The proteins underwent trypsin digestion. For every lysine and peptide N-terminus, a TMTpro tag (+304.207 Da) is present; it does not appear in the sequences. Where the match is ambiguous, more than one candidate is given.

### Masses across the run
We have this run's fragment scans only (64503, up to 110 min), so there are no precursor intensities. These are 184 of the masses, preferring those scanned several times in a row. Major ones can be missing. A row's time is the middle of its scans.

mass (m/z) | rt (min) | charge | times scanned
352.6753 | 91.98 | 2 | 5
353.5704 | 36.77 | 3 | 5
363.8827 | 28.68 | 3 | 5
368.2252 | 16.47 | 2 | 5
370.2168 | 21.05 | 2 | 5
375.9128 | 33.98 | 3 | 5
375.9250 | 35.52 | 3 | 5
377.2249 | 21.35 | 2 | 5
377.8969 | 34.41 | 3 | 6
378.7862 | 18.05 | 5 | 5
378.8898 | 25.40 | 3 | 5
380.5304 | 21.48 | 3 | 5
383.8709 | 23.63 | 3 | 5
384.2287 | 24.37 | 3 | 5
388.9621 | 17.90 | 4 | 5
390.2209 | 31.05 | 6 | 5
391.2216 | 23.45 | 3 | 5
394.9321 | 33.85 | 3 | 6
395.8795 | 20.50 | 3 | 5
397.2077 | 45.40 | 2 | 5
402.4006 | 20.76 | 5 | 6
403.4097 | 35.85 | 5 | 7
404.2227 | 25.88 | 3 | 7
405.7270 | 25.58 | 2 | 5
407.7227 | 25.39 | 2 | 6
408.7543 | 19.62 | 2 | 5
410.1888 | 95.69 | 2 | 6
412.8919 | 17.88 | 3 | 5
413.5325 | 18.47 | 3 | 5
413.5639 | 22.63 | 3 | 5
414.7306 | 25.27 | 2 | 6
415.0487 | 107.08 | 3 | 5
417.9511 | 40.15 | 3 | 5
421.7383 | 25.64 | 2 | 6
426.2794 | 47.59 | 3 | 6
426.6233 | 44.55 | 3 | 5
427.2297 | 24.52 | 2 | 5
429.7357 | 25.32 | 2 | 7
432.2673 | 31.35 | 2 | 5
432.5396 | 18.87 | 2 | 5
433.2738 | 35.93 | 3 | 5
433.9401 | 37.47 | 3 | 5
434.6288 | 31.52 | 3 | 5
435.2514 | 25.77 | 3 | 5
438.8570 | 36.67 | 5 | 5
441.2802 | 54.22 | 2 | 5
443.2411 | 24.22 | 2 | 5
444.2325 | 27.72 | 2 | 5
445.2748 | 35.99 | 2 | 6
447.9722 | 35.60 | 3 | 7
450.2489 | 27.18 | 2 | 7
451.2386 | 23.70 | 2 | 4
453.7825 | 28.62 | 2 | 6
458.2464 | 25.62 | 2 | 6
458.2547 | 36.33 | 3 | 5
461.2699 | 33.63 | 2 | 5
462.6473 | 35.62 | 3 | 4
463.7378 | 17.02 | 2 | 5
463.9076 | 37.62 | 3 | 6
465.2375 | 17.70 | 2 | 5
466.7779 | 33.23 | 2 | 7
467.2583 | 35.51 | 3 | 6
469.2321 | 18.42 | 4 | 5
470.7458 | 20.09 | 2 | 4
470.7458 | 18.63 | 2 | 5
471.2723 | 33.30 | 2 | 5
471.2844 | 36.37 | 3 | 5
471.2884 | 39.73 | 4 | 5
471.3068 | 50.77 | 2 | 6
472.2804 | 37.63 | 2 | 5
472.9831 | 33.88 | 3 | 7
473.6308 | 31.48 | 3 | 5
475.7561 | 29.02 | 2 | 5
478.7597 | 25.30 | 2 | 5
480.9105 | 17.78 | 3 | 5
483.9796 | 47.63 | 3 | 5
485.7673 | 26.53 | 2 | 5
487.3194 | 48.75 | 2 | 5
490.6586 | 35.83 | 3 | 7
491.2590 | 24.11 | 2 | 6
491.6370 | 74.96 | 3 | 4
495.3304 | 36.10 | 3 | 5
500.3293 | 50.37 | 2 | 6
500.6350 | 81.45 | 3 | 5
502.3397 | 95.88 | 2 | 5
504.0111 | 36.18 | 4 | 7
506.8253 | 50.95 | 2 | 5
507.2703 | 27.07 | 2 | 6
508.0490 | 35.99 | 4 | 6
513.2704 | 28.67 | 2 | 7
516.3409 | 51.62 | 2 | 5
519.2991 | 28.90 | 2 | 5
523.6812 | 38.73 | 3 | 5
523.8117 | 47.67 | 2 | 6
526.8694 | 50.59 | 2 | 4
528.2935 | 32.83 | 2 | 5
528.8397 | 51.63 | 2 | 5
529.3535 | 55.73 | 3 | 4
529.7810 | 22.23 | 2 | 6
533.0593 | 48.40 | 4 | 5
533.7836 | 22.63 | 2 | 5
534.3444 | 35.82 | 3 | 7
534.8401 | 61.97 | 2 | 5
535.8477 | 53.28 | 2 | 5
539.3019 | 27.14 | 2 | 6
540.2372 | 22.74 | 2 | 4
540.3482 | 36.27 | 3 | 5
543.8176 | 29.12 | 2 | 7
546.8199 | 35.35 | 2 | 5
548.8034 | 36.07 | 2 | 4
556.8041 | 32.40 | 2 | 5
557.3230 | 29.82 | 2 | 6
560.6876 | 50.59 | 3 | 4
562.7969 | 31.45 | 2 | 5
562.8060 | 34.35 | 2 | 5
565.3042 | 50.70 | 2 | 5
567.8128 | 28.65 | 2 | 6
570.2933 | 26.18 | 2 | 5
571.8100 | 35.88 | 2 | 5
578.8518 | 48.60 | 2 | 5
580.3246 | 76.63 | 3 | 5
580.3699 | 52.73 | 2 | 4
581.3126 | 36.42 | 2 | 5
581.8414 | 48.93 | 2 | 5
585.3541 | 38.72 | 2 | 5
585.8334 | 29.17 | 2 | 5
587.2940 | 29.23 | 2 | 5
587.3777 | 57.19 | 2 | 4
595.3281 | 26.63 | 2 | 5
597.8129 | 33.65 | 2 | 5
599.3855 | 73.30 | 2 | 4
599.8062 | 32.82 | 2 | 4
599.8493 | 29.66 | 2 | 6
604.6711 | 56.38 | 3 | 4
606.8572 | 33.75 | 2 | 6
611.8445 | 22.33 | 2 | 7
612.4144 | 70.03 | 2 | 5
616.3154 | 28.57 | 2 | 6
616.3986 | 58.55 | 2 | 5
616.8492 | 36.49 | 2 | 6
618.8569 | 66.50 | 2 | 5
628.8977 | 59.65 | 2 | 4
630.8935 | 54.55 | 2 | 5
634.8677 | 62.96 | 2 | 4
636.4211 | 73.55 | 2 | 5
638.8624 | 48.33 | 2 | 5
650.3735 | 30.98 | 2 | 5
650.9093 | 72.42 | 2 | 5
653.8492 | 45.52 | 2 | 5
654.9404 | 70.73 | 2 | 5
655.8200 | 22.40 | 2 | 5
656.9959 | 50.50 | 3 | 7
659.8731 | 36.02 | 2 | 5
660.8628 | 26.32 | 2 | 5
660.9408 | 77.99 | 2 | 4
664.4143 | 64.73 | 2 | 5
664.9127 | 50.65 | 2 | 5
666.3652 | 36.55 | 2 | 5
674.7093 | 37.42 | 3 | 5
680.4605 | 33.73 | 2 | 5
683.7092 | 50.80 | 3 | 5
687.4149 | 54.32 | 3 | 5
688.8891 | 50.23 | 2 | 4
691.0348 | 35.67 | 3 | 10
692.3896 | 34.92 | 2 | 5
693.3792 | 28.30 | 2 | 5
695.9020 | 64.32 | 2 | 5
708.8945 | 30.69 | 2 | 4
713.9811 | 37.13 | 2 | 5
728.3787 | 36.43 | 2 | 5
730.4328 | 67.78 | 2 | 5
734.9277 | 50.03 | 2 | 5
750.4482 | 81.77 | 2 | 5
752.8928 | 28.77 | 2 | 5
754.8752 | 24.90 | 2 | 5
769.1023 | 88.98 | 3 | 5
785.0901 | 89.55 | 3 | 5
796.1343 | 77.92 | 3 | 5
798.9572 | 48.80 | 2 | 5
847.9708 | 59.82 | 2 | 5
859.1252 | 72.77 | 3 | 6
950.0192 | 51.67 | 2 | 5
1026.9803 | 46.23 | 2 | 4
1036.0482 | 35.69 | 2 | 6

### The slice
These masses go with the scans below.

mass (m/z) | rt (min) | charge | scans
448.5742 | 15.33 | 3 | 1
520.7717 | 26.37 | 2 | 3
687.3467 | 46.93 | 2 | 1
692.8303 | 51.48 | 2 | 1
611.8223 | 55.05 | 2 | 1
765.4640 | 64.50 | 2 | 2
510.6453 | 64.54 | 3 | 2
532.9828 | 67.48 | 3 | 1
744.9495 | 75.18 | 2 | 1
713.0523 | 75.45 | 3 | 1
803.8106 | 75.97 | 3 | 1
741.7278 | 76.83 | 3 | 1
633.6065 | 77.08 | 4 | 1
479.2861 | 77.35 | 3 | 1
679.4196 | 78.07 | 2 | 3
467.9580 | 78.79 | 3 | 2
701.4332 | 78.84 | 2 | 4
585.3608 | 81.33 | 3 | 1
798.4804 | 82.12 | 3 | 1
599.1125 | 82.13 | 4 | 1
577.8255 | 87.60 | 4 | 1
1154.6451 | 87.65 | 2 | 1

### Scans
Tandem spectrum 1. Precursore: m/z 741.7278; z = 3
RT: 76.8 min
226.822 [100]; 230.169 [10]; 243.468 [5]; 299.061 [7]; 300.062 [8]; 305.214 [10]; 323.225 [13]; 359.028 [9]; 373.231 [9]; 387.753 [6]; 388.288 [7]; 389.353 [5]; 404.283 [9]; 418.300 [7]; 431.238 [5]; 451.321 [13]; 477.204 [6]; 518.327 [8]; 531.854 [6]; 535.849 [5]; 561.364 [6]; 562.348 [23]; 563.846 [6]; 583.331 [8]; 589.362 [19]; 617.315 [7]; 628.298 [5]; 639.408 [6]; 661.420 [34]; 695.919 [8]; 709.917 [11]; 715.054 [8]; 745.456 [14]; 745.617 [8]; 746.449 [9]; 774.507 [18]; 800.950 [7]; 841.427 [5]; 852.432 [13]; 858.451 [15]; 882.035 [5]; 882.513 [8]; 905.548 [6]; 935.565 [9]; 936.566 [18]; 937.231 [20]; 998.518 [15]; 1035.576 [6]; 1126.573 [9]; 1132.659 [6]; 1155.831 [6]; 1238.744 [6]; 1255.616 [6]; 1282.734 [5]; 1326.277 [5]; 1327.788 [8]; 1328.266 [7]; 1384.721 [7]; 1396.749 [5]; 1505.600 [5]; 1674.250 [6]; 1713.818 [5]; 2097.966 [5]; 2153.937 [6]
Potential peptides: {"VSAVLMQQGQM[Oxidation]IWQQR": 0.85, "another sequence or form": 0.15}
Peak annotations: cleaved tag 305.214, b1 404.283, y3 431.238, b3 562.348, y4 617.315, b4 661.420, b5 774.507, b6 905.548, y8-CH4SO 998.518, y9-CH4SO 1126.573

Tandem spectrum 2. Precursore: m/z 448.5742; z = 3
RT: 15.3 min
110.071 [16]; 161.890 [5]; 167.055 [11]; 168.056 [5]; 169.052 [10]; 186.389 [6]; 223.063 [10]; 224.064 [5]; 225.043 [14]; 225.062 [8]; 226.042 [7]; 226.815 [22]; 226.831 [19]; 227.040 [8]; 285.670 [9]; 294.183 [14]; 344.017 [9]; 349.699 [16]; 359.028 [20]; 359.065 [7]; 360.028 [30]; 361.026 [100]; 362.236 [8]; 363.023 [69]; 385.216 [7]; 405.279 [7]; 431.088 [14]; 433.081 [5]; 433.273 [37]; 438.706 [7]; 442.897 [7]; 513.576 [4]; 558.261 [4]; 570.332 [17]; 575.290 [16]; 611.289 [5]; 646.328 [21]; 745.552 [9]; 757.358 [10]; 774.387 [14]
Potential peptides: {"GAHQAQQSGR": 0.99}
Peak annotations: imm(H) 110.071, b3 2+ 285.670, b4 2+ 349.699, b1 362.236, b5 2+ 385.216, a2 405.279, b2 433.273, parent-NH3 3+ 442.897, y5-NH3 558.261, b3 570.332, y5 575.290, y6 646.328, y7-NH3 757.358, y7 774.387

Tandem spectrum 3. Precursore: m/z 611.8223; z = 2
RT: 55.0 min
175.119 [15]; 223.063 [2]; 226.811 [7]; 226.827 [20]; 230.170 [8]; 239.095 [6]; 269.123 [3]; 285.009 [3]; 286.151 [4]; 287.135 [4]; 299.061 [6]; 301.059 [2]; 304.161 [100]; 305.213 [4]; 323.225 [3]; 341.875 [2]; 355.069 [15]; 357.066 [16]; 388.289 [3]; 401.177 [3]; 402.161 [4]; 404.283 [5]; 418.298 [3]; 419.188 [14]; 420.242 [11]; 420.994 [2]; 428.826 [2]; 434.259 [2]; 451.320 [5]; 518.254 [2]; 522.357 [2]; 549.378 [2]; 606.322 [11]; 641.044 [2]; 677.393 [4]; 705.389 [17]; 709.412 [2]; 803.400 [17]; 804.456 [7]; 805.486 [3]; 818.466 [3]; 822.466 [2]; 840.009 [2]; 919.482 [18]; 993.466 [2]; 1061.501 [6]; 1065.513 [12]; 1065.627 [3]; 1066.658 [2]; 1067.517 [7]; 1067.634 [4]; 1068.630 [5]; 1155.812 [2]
Potential peptides: {"DWVVN[Deamidated]ER": 0.99}
Peak annotations: y1 175.119, y2-H2O 286.151, y2-NH3 287.135, y2 304.161, cleaved tag 305.213, y3-H2O 401.177, y3-NH3 402.161, y3 419.188, b1 420.242, y4 518.254, b2 606.322, a3 677.393, b3 705.389, y6 803.400, b4 804.456, b5 919.482

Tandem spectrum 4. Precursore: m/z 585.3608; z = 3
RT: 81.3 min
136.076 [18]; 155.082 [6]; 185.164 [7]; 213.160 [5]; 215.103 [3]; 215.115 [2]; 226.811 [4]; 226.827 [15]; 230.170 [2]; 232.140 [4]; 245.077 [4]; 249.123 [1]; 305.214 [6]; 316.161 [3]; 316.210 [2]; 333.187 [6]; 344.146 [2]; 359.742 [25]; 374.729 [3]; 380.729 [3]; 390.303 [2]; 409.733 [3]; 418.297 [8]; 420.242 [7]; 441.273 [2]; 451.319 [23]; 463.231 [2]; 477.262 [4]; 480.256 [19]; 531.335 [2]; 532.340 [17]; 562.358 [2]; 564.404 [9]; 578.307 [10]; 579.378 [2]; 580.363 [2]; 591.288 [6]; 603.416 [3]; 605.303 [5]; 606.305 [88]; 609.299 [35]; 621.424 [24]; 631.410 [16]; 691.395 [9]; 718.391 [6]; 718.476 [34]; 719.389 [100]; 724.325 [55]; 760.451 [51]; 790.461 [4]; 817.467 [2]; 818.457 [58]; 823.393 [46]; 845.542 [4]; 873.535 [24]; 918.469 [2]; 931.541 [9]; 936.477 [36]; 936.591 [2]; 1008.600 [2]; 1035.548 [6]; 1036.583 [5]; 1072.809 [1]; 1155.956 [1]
Potential peptides: {"LNVELYPGLK": 0.99}
Peak annotations: imm(Y) 136.076, cleaved tag 305.214, y4 2+ 359.742, a1 390.303, b1 418.297, y5 2+ 441.273, y1 451.319, b2 532.340, y2 564.404, a3 603.416, y3 621.424, b3 631.410, y4 718.476, b4 760.451, a5 845.542, b5 873.535
Likely co-fragmented peptide: DGEIVIVDEFTGR, charge 3, m/z 585.31; its peaks: y2 232.140, y3 333.187, b2 477.262, y4 480.256, b3 606.305, y5 609.299, b4 719.389, y6 724.325, b5 818.457, y7 823.393, b6 931.541, y8 936.477, y9 1035.548

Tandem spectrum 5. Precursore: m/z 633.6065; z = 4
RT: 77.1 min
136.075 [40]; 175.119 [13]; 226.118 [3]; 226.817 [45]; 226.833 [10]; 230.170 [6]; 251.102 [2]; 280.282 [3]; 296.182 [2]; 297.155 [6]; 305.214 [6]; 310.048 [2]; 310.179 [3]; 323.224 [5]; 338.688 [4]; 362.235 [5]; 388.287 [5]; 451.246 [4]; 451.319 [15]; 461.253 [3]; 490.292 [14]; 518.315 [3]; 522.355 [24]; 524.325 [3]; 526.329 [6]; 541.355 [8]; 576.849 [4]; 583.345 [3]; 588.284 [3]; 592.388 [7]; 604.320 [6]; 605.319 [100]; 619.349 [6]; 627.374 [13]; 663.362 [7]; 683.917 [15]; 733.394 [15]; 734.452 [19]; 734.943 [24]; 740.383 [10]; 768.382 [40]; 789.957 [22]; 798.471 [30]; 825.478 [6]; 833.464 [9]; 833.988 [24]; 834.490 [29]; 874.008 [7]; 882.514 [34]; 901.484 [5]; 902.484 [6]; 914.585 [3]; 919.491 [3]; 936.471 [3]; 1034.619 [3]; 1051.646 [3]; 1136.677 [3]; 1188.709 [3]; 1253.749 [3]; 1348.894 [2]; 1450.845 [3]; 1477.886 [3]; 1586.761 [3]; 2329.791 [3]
Potential peptides: {"GQDYPAQTLTTHLFIPLRR": 0.99}
Peak annotations: imm(Y) 136.075, y1 175.119, int. PAQ 297.155, cleaved tag 305.214, b1 362.235, b2 490.292, y4-NH3 524.325, y8 2+ 526.329, y4 541.355, y9 2+ 576.849, b3 605.319, y10 2+ 627.374, y11 2+ 683.917, a4 740.383, b4 768.382, y13-NH3 2+ 789.957, y13 2+ 798.471, y14-NH3 2+ 825.478, y14 2+ 833.988, y14 2+ isotope 834.490, y15-NH3 2+ 874.008, y15 2+ 882.514, y7 914.585, b6 936.471, y8-NH3 1034.619, y8 1051.646, y10 1253.749, y12-NH3 1450.845

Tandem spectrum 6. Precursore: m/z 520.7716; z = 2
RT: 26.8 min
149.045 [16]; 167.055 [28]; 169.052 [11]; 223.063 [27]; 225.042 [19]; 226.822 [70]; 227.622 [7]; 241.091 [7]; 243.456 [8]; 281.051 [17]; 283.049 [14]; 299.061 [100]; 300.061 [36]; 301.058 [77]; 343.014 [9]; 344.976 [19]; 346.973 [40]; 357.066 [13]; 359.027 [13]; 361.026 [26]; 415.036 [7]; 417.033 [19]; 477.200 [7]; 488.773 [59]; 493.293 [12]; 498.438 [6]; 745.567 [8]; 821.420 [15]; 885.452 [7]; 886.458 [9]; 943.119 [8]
Potential peptides: not identified

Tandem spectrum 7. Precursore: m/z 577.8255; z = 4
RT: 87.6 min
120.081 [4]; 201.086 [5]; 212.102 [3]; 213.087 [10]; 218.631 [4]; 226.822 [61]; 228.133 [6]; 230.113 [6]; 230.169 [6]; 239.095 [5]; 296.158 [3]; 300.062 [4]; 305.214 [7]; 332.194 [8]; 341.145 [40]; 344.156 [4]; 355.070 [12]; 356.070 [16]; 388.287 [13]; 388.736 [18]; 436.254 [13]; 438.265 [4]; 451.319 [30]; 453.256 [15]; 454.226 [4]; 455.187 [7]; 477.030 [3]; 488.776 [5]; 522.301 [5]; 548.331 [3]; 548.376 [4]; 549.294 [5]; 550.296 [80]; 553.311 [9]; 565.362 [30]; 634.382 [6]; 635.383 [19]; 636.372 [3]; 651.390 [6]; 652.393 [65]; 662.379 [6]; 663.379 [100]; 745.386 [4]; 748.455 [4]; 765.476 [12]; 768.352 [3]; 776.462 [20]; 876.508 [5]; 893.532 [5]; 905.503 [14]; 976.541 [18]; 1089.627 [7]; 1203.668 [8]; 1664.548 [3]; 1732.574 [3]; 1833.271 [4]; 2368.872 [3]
Potential peptides: {"MNLLEALNPDQISNK": 0.99}
Peak annotations: int. EA 201.086, int. NP 212.102, int. PD 213.087, int. NL 228.133, cleaved tag 305.214, int. PDQ 341.145, b1 436.254, y5-H2O 2+ 438.265, y1 451.319, int. PDQI 454.226, int. NPDQ 455.187, a2 522.301, y2-NH3 548.331, b2 550.296, y7 2+ 553.311, y2 565.362, y3-H2O 634.382, a3 635.383, y3 652.393, b3 663.379, y4-NH3 748.455, y4 765.476, b4 776.462, y5-NH3 876.508, y5 893.532, b5 905.503, b6 976.541, b7 1089.627, b8 1203.668

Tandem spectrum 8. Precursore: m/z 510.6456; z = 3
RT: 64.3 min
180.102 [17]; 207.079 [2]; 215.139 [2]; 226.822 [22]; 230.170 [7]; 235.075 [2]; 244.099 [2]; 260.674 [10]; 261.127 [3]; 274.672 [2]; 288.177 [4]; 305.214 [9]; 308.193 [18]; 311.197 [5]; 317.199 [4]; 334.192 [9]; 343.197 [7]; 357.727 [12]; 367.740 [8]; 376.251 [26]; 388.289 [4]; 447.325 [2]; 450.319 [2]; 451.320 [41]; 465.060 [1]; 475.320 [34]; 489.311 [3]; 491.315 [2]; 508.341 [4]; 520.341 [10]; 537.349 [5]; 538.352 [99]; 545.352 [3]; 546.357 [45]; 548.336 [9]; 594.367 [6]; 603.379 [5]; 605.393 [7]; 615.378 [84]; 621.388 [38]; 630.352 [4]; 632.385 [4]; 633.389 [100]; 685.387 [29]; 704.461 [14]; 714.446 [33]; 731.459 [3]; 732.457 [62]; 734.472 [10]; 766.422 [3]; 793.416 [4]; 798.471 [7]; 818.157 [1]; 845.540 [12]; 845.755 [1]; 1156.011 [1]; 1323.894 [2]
Potential peptides: {"AVASVLM[Oxidation]SK": 0.99}
Peak annotations: int. M[Oxidation]S-CO 207.079, int. M[Oxidation]S 235.075, y2-H2O 2+ 260.674, int. LM[Oxidation] 261.127, cleaved tag 305.214, y3-CH4SO 2+ 311.197, y3-H2O 2+ 334.192, y3 2+ 343.197, b1 376.251, a2 447.325, y1 451.320, b2 475.320, parent-CH4SO 3+ 489.311, y2-H2O 520.341, y2 538.352, b3 546.357, a4 605.393, b4-H2O 615.378, y3-CH4SO 621.388, b4 633.389, y3 685.387, a5 704.461, b5-H2O 714.446, b5 732.457, y4-CH4SO 734.472, y4 798.471, b6 845.540

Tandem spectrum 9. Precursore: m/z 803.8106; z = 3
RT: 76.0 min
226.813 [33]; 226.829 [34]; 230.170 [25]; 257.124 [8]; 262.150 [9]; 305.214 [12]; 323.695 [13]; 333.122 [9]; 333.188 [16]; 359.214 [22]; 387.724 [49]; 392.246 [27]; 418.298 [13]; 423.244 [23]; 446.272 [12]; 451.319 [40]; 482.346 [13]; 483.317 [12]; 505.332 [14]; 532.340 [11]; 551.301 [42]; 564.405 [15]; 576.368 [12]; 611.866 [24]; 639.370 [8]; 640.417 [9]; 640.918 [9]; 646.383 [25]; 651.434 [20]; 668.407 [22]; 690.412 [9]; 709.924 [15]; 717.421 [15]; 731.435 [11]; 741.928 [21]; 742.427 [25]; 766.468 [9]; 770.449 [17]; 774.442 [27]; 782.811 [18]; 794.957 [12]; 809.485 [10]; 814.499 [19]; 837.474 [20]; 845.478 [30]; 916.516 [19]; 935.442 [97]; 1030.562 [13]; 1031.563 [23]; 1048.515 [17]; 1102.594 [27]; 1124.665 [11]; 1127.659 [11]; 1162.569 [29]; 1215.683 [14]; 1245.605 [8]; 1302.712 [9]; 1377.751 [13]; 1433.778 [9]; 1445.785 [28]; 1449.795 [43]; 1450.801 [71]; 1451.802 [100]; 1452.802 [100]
Potential peptides: {"KLDEQLM[Oxidation]IYSLK": 0.90}
Peak annotations: cleaved tag 305.214, y1 451.319, b3 2+ 483.317, y2 564.405, b5 2+ 611.866, y3 651.434, b6 2+ 668.407, b7 2+ 741.928, b7 2+ isotope 742.427, y4 814.499
Likely co-fragmented peptide: SIAGGFPLAGVTGR, charge 2, m/z 803.96; its peaks: y3 333.188, b2 505.332, b3 576.368, b5 690.412, y8 770.449, b6 837.474, y11 1031.563, y12 1102.594, y13 1215.683

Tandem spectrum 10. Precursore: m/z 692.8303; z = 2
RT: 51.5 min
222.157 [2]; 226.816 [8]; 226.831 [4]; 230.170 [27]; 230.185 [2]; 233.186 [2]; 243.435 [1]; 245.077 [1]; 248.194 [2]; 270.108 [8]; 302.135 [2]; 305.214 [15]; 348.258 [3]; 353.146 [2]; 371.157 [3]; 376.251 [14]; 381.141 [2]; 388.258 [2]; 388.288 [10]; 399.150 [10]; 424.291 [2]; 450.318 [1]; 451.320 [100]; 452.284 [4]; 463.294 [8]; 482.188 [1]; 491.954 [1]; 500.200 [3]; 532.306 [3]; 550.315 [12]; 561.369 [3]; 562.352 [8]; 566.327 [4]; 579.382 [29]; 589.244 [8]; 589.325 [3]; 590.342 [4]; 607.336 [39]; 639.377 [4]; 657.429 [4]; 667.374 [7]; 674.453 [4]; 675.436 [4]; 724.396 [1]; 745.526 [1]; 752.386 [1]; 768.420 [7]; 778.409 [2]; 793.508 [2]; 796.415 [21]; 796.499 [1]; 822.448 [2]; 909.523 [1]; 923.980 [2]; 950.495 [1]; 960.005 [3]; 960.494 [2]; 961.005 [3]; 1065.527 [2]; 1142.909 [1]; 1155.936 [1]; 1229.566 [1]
Potential peptides: {"FGGTEPGDETA": 0.85, "another sequence or form": 0.15}
Peak annotations: y3-H2O 302.135, cleaved tag 305.214, a1 424.291, b1 452.284, b3 566.327, y6 589.244, a4 639.377, b4 667.374, a5 768.420, b5-H2O 778.409, b5 796.415, b7 950.495, b8 1065.527

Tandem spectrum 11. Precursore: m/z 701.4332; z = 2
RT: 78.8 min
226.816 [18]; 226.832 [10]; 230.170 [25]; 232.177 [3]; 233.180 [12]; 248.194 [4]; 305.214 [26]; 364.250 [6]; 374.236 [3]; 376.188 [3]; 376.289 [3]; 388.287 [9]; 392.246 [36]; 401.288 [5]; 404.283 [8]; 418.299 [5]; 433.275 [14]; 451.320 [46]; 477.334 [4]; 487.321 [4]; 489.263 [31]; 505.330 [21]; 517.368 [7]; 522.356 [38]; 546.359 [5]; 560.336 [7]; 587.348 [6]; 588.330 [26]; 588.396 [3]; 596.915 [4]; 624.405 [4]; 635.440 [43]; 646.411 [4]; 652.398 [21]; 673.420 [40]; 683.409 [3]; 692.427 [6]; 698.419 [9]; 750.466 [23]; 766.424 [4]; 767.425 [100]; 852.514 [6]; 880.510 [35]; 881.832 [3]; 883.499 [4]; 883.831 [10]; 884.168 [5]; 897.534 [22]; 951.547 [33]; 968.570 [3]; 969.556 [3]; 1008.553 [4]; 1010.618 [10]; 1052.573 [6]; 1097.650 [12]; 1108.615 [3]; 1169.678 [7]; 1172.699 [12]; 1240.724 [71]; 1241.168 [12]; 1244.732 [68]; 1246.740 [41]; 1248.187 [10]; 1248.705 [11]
Potential peptides: {"SLFDIAK": 0.50, "SIFDLAK": 0.50}
These differ only by I and L, which have the same mass.
Peak annotations, assuming the first: cleaved tag 305.214, a1 364.250, int. LFD 376.188, b1 392.246, y1 451.320, a2 477.334, b2-H2O 487.321, b2 505.330, y2 522.356, a3 624.405, y3 635.440, b3 652.398, parent-H2O 2+ 692.427, y4 750.466, b4 767.425, a5 852.514, b5 880.510, y5 897.534, b6 951.547, y6 1010.618

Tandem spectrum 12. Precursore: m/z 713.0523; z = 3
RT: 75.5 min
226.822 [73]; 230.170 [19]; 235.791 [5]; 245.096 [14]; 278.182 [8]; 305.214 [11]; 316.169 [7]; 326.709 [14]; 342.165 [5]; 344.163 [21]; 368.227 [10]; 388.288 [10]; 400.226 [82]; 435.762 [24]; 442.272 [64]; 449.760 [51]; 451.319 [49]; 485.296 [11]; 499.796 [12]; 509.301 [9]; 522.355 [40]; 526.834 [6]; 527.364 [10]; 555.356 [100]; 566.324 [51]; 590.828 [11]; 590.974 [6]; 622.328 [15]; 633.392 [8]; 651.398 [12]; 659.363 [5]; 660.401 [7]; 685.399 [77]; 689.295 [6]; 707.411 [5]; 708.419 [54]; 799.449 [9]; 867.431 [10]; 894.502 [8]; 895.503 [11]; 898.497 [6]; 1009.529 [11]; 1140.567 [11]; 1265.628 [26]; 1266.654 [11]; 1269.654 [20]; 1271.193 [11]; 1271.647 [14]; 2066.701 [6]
Potential peptides: {"HIPM[Oxidation]VVMDWGEAK": 0.99}
Peak annotations: int. PM[Oxidation] 245.096, b2 2+ 278.182, cleaved tag 305.214, b3 2+ 326.709, int. PM[Oxidation]V 344.163, b4 2+ 400.226, b1 442.272, b5 2+ 449.760, y1 451.319, y2 522.355, a2 527.364, b2 555.356, b8 2+ 622.328, y3-H2O 633.392, y3 651.398, int. PM[Oxidation]VVMD 689.295, y4 708.419, b4 799.449, y5 894.502, y6 1009.529, y7 1140.567

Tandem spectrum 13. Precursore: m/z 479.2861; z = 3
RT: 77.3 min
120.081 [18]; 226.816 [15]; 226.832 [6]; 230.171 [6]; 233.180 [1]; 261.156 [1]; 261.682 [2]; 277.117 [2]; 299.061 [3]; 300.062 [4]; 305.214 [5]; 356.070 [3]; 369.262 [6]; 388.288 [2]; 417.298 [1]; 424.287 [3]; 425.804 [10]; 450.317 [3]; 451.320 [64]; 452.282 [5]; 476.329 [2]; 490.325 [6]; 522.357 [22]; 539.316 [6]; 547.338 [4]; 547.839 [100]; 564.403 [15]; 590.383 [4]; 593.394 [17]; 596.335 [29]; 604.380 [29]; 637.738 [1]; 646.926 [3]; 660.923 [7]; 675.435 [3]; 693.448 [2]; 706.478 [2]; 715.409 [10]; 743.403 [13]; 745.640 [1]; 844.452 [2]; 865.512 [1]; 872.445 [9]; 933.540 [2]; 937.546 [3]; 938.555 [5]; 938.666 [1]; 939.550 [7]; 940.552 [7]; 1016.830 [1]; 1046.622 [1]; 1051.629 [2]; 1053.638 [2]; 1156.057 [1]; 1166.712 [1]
Potential peptides: {"FSGFELK": 0.99}
Peak annotations: imm(F) 120.081, cleaved tag 305.214, a1 424.287, y1 451.320, b1 452.282, b2 539.316, y2 564.403, b3 596.335, y3-H2O 675.435, y3 693.448, a4 715.409, b4 743.403, a5 844.452, b5 872.445

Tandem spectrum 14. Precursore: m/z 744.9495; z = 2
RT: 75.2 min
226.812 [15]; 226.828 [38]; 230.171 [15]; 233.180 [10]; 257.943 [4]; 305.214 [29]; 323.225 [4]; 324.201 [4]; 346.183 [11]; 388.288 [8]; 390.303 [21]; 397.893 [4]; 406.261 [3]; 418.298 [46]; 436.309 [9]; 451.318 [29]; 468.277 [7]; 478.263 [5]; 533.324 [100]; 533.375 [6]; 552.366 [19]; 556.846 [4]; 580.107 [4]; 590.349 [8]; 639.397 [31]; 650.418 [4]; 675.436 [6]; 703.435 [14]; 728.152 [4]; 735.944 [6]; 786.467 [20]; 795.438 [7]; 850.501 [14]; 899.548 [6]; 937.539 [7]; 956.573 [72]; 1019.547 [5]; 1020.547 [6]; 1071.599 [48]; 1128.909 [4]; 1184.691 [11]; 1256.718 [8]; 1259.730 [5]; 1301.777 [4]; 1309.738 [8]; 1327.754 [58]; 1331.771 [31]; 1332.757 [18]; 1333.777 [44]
Potential peptides: {"LN[Deamidated]GLFSTK": 0.99}
Peak annotations: cleaved tag 305.214, a1 390.303, b1 418.298, y1 451.318, b2 533.324, y2 552.366, b3 590.349, y3 639.397, a4 675.436, b4 703.435, parent-H2O 2+ 735.944, y4 786.467, b5 850.501, y5 899.548, b6 937.539, y6 956.573, y7 1071.599

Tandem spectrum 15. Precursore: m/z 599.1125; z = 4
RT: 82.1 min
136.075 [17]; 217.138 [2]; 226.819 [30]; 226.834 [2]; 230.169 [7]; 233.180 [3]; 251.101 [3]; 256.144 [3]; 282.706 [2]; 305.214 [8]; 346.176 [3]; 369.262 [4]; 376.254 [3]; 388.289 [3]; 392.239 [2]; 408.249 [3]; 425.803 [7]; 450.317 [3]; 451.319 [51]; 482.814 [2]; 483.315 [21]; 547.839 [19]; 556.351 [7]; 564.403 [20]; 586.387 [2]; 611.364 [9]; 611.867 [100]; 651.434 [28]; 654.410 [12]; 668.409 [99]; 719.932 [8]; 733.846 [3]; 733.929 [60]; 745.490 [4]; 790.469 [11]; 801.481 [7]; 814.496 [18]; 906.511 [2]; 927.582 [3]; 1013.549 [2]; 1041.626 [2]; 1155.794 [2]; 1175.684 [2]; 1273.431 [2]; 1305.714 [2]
Compared with scan 9, this peptide measures about 15.99 Da lighter. Shared peaks include scan 9's b3 2+, b5 2+, b6 2+, y1, y2, y3 and y4. Moved by the same mass, divided by the ion's charge: that scan's b7 2+ to 733.929.
Potential peptides: {"KLDEQLMIYSLK": 0.99}
Peak annotations: imm(Y) 136.075, int. YS 251.101, y2 2+ 282.706, cleaved tag 305.214, b1 2+ 369.262, b2 2+ 425.803, y1 451.319, b3 2+ 483.315, b4 2+ 547.839, y2 564.403, b5 2+ 611.867, y3 651.434, b6 2+ 668.409, b7 2+ 733.929, b8 2+ 790.469, y4 814.496, b10-H2O 2+ 906.511, y5 927.582

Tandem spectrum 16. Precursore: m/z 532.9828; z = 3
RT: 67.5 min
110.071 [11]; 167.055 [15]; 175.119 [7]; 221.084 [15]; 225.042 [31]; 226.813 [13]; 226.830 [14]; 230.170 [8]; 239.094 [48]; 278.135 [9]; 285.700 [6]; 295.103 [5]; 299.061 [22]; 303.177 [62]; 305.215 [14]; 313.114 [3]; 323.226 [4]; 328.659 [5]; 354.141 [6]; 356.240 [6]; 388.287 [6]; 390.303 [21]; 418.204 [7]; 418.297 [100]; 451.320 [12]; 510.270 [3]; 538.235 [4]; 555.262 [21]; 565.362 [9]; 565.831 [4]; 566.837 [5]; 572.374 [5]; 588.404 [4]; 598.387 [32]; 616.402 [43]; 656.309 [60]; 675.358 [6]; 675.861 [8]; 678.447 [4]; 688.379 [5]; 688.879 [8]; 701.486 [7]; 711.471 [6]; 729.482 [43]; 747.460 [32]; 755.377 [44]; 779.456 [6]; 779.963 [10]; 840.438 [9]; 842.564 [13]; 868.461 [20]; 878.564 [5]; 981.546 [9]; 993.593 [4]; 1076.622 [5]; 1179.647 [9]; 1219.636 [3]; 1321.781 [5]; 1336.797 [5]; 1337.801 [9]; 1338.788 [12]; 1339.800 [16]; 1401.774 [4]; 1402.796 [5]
Potential peptides: {"IPTLLVTHDQR": 0.99}
Peak annotations: imm(H) 110.071, y1 175.119, y4 2+ 278.135, y2 303.177, cleaved tag 305.215, y5 2+ 328.659, int. THD 354.141, a1 390.303, y3 418.204, b1 418.297, y4-NH3 538.235, y4 555.262, a3 588.404, b3-H2O 598.387, b3 616.402, y5 656.309, a4 701.486, b4-H2O 711.471, b4 729.482, y6 755.377, b5 842.564, y7 868.461, y8 981.546, y10 1179.647

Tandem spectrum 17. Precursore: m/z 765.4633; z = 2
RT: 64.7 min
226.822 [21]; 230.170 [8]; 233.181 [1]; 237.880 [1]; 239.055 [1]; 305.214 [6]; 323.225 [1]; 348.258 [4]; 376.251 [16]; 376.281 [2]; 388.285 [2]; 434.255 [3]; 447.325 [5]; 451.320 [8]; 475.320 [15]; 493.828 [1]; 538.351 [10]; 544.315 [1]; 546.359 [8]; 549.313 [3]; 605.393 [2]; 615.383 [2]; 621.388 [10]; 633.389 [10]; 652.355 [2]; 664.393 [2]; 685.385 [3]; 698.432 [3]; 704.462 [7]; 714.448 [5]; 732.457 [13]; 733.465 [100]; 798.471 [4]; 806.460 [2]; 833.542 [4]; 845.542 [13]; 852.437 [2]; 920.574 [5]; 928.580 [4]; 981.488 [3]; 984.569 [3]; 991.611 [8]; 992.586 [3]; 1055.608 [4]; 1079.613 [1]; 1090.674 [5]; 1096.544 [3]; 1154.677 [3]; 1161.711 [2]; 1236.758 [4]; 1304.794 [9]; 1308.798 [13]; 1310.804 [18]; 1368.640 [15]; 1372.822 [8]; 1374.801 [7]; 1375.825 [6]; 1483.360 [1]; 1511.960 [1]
Same neutral mass as scan 8, in a different charge state and at about the same time. The peaks in common include scan 8's b3, b4, b5, b6, y1, y2, y3 and y4.
Potential peptides: {"AVASVLM[Oxidation]SK": 0.99}
Peak annotations: cleaved tag 305.214, a1 348.258, b1 376.251, a2 447.325, y1 451.320, b2 475.320, y2 538.351, b3 546.359, a4 605.393, b4-H2O 615.383, y3-CH4SO 621.388, b4 633.389, y3 685.385, a5 704.462, b5-H2O 714.448, b5 732.457, parent-CH4SO 2+ 733.465, y4 798.471, y5-CH4SO 833.542, b6 845.542, y6-CH4SO 920.574, b7-CH4SO 928.580, y6 984.569, y7-CH4SO 991.611, y7 1055.608, b8 1079.613, y8-CH4SO 1090.674, y8 1154.677

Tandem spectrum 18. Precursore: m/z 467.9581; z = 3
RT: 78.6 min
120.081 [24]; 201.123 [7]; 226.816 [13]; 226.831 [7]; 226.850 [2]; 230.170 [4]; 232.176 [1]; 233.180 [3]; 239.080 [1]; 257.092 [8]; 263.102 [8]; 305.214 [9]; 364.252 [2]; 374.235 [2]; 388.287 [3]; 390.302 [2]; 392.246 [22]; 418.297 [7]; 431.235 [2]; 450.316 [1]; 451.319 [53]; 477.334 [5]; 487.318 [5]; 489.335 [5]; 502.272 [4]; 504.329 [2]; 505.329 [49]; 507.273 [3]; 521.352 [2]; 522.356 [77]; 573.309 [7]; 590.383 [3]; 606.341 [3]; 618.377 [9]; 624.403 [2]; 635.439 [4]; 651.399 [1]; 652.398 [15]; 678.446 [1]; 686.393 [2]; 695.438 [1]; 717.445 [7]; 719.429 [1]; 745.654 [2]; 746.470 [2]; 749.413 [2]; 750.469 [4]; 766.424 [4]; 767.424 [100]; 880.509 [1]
Potential peptides: {"SLFDIAK": 0.50, "SIFDLAK": 0.50}
These differ only by I and L, which have the same mass.
Peak annotations, assuming the first: imm(F) 120.081, int. FD 263.102, cleaved tag 305.214, a1 364.252, b1 392.246, y1 451.319, a2 477.334, b2-H2O 487.318, b2 505.329, y2 522.356, a3 624.403, y3 635.439, b3 652.398, b4-H2O 749.413, y4 750.469, b4 767.424, b5 880.509
Likely co-fragmented peptide: LAEVLAAANAR, charge 3, m/z 468.28; its peaks: y4 431.235, b2 489.335, y5 502.272, y6 573.309, b3 618.377, y7 686.393, b4 717.445

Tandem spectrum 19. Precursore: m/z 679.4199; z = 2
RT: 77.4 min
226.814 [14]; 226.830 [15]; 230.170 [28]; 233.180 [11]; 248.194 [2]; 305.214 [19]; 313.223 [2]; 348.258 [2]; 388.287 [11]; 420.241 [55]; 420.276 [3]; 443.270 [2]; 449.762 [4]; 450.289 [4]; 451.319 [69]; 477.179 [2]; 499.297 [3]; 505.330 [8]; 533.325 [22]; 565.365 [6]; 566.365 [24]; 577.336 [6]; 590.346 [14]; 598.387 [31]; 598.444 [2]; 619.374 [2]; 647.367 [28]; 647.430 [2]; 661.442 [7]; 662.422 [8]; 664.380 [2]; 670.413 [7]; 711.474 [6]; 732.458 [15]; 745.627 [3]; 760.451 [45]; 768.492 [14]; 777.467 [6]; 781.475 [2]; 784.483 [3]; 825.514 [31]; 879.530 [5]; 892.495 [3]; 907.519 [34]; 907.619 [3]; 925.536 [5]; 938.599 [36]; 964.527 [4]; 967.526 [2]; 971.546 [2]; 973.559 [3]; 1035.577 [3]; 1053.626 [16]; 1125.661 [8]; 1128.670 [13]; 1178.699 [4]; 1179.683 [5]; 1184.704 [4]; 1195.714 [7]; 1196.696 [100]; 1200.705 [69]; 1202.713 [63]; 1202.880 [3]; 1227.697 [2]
Potential peptides: {"DLGGLFK": 0.99}
Peak annotations: cleaved tag 305.214, b1 420.241, y1 451.319, a2 505.330, b2 533.325, b3 590.346, y2 598.387, a4 619.374, b4 647.367, parent-H2O 2+ 670.413, y3 711.474, a5 732.458, b5 760.451, y4 768.492, y5 825.514, a6 879.530, b6 907.519, y6 938.599

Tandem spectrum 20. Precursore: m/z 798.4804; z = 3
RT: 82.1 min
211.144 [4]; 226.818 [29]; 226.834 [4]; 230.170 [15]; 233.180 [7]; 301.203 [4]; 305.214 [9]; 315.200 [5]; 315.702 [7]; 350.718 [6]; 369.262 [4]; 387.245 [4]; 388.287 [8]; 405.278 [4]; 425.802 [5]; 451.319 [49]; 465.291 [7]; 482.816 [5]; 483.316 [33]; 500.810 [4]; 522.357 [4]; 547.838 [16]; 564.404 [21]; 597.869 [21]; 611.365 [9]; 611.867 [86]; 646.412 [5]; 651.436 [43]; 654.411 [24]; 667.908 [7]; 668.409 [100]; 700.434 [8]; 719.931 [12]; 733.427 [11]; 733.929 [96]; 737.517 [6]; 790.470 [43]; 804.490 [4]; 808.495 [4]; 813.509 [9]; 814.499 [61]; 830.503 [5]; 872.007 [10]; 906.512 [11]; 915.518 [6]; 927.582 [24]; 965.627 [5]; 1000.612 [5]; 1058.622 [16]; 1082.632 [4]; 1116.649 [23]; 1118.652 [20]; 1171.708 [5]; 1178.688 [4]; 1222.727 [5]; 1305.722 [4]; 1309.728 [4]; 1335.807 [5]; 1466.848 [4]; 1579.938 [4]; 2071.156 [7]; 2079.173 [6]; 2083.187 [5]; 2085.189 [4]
Same neutral mass as scan 15, at another charge and at about the same time. Shared peaks include that scan's b6 2+, b7 2+, b8 2+, y1, y2, y3, y4 and y5.
Potential peptides: {"KLDEQLMIYSLK": 0.99}
Peak annotations: cleaved tag 305.214, b1 2+ 369.262, b2 2+ 425.802, y1 451.319, b3 2+ 483.316, b4 2+ 547.838, y2 564.404, b5 2+ 611.867, y3 651.436, b6 2+ 668.409, b7 2+ 733.929, b1 737.517, b8 2+ 790.470, y4 814.499, b9 2+ 872.007, b10-H2O 2+ 906.512, b10 2+ 915.518, y5 927.582, b3 965.627, y6 1058.622, y7 1171.708, b5 1222.727, b6 1335.807, b7 1466.848, b8 1579.938

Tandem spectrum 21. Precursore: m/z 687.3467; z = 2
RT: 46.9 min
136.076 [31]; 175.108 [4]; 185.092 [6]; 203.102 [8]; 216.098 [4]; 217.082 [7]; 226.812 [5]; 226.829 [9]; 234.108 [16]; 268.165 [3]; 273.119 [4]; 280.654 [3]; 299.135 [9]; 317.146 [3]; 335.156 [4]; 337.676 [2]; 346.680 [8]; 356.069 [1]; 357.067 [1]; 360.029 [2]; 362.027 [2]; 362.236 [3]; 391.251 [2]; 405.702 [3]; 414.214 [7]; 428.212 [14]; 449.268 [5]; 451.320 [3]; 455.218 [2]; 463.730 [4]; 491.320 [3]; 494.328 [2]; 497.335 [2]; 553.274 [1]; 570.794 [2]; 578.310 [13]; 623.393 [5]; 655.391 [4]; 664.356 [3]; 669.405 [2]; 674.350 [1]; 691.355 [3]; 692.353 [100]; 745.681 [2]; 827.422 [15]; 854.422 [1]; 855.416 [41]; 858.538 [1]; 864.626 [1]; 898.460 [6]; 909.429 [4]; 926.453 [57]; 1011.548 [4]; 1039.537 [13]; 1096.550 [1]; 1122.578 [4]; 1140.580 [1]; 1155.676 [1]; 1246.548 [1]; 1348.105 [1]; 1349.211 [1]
Potential peptides: {"GSENYALTTN": 0.99}
Peak annotations: imm(Y) 136.076, int. TT-CO 175.108, int. TT-H2O 185.092, int. TT 203.102, y2-H2O 216.098, y2-NH3 217.082, y2 234.108, y3-H2O 317.146, y3 335.156, b1 362.236, b2 449.268, b3 578.310, a4 664.356, b4 692.353, a5 827.422, b5 855.416, a6 898.460, b6-NH3 909.429, b6 926.453, a7 1011.548, b7 1039.537, b8-H2O 1122.578, b8 1140.580

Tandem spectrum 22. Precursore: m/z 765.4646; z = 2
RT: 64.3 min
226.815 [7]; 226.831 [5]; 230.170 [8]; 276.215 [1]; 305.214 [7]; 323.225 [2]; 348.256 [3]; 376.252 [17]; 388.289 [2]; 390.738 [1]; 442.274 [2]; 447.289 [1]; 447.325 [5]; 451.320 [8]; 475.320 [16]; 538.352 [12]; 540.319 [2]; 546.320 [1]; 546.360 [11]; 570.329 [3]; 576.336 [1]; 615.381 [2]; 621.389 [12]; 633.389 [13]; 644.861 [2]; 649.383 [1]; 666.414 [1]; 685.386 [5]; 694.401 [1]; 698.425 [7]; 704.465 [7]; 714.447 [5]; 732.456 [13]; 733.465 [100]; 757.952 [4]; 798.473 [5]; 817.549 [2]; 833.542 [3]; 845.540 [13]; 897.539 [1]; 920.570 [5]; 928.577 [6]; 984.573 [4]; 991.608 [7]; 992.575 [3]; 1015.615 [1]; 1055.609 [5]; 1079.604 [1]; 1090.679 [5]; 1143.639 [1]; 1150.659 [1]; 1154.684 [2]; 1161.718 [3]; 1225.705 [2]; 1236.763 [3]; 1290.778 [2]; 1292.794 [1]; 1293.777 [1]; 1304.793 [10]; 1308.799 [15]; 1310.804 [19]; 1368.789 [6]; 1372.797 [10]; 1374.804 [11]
The same neutral mass as scan 8, at another charge and at about the same time. Recurring here: that scan's b3, b4, b5, b6, y1, y2, y3 and y4.
Potential peptides: {"AVASVLM[Oxidation]SK": 0.99}
Peak annotations: cleaved tag 305.214, a1 348.256, b1 376.252, y4-H2O 2+ 390.738, a2 447.325, y1 451.320, b2 475.320, y2 538.352, b3 546.360, b4-H2O 615.381, y3-CH4SO 621.389, b4 633.389, y3 685.386, a5 704.465, b5-H2O 714.447, b5 732.456, parent-CH4SO 2+ 733.465, y4 798.473, a6 817.549, y5-CH4SO 833.542, b6 845.540, y5 897.539, y6-CH4SO 920.570, b7-CH4SO 928.577, y6 984.573, y7-CH4SO 991.608, b7 992.575, b8-CH4SO 1015.615, y7 1055.609, b8 1079.604, y8-CH4SO 1090.679, y8 1154.684

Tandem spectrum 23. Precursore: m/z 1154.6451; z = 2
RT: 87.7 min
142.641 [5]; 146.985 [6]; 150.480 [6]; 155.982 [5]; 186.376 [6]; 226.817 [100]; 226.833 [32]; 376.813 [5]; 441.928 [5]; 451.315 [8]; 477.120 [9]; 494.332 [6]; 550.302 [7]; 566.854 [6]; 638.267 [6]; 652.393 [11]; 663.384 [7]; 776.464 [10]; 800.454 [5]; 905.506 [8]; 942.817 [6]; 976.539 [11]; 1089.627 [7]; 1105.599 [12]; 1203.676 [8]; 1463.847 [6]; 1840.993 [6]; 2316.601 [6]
The same neutral mass as scan 7, in a different charge state and at about the same time. Recurring here: that scan's b3, b4, b5, b6, b7, b8, y1 and y3.
Potential peptides: {"MNLLEALNPDQISNK": 0.99}
Peak annotations: y1 451.315, b2 550.302, y3 652.393, b3 663.384, b4 776.464, b5 905.506, b6 976.539, b7 1089.627, y7 1105.599, b8 1203.676

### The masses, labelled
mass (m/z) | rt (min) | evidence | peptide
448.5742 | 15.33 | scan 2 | GAHQAQQSGR
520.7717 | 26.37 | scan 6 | unknown
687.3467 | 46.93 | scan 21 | GSENYALTTN
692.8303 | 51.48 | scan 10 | FGGTEPGDETA
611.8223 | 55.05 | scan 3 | DWVVN[Deamidated]ER
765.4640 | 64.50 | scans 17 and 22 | AVASVLM[Oxidation]SK
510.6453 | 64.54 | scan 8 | AVASVLM[Oxidation]SK
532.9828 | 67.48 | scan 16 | IPTLLVTHDQR
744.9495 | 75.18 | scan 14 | LN[Deamidated]GLFSTK
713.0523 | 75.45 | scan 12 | HIPM[Oxidation]VVMDWGEAK
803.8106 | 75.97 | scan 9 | KLDEQLM[Oxidation]IYSLK
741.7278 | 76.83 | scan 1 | VSAVLMQQGQM[Oxidation]IWQQR
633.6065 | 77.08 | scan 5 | GQDYPAQTLTTHLFIPLRR
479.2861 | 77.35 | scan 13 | FSGFELK
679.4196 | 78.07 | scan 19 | DLGGLFK
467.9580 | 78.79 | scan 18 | SLFDIAK (I or L uncertain)
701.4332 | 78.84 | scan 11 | SLFDIAK (I or L uncertain)
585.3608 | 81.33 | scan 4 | LNVELYPGLK
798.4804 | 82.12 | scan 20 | KLDEQLMIYSLK
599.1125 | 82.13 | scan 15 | KLDEQLMIYSLK
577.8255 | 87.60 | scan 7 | MNLLEALNPDQISNK
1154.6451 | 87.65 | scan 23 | MNLLEALNPDQISNK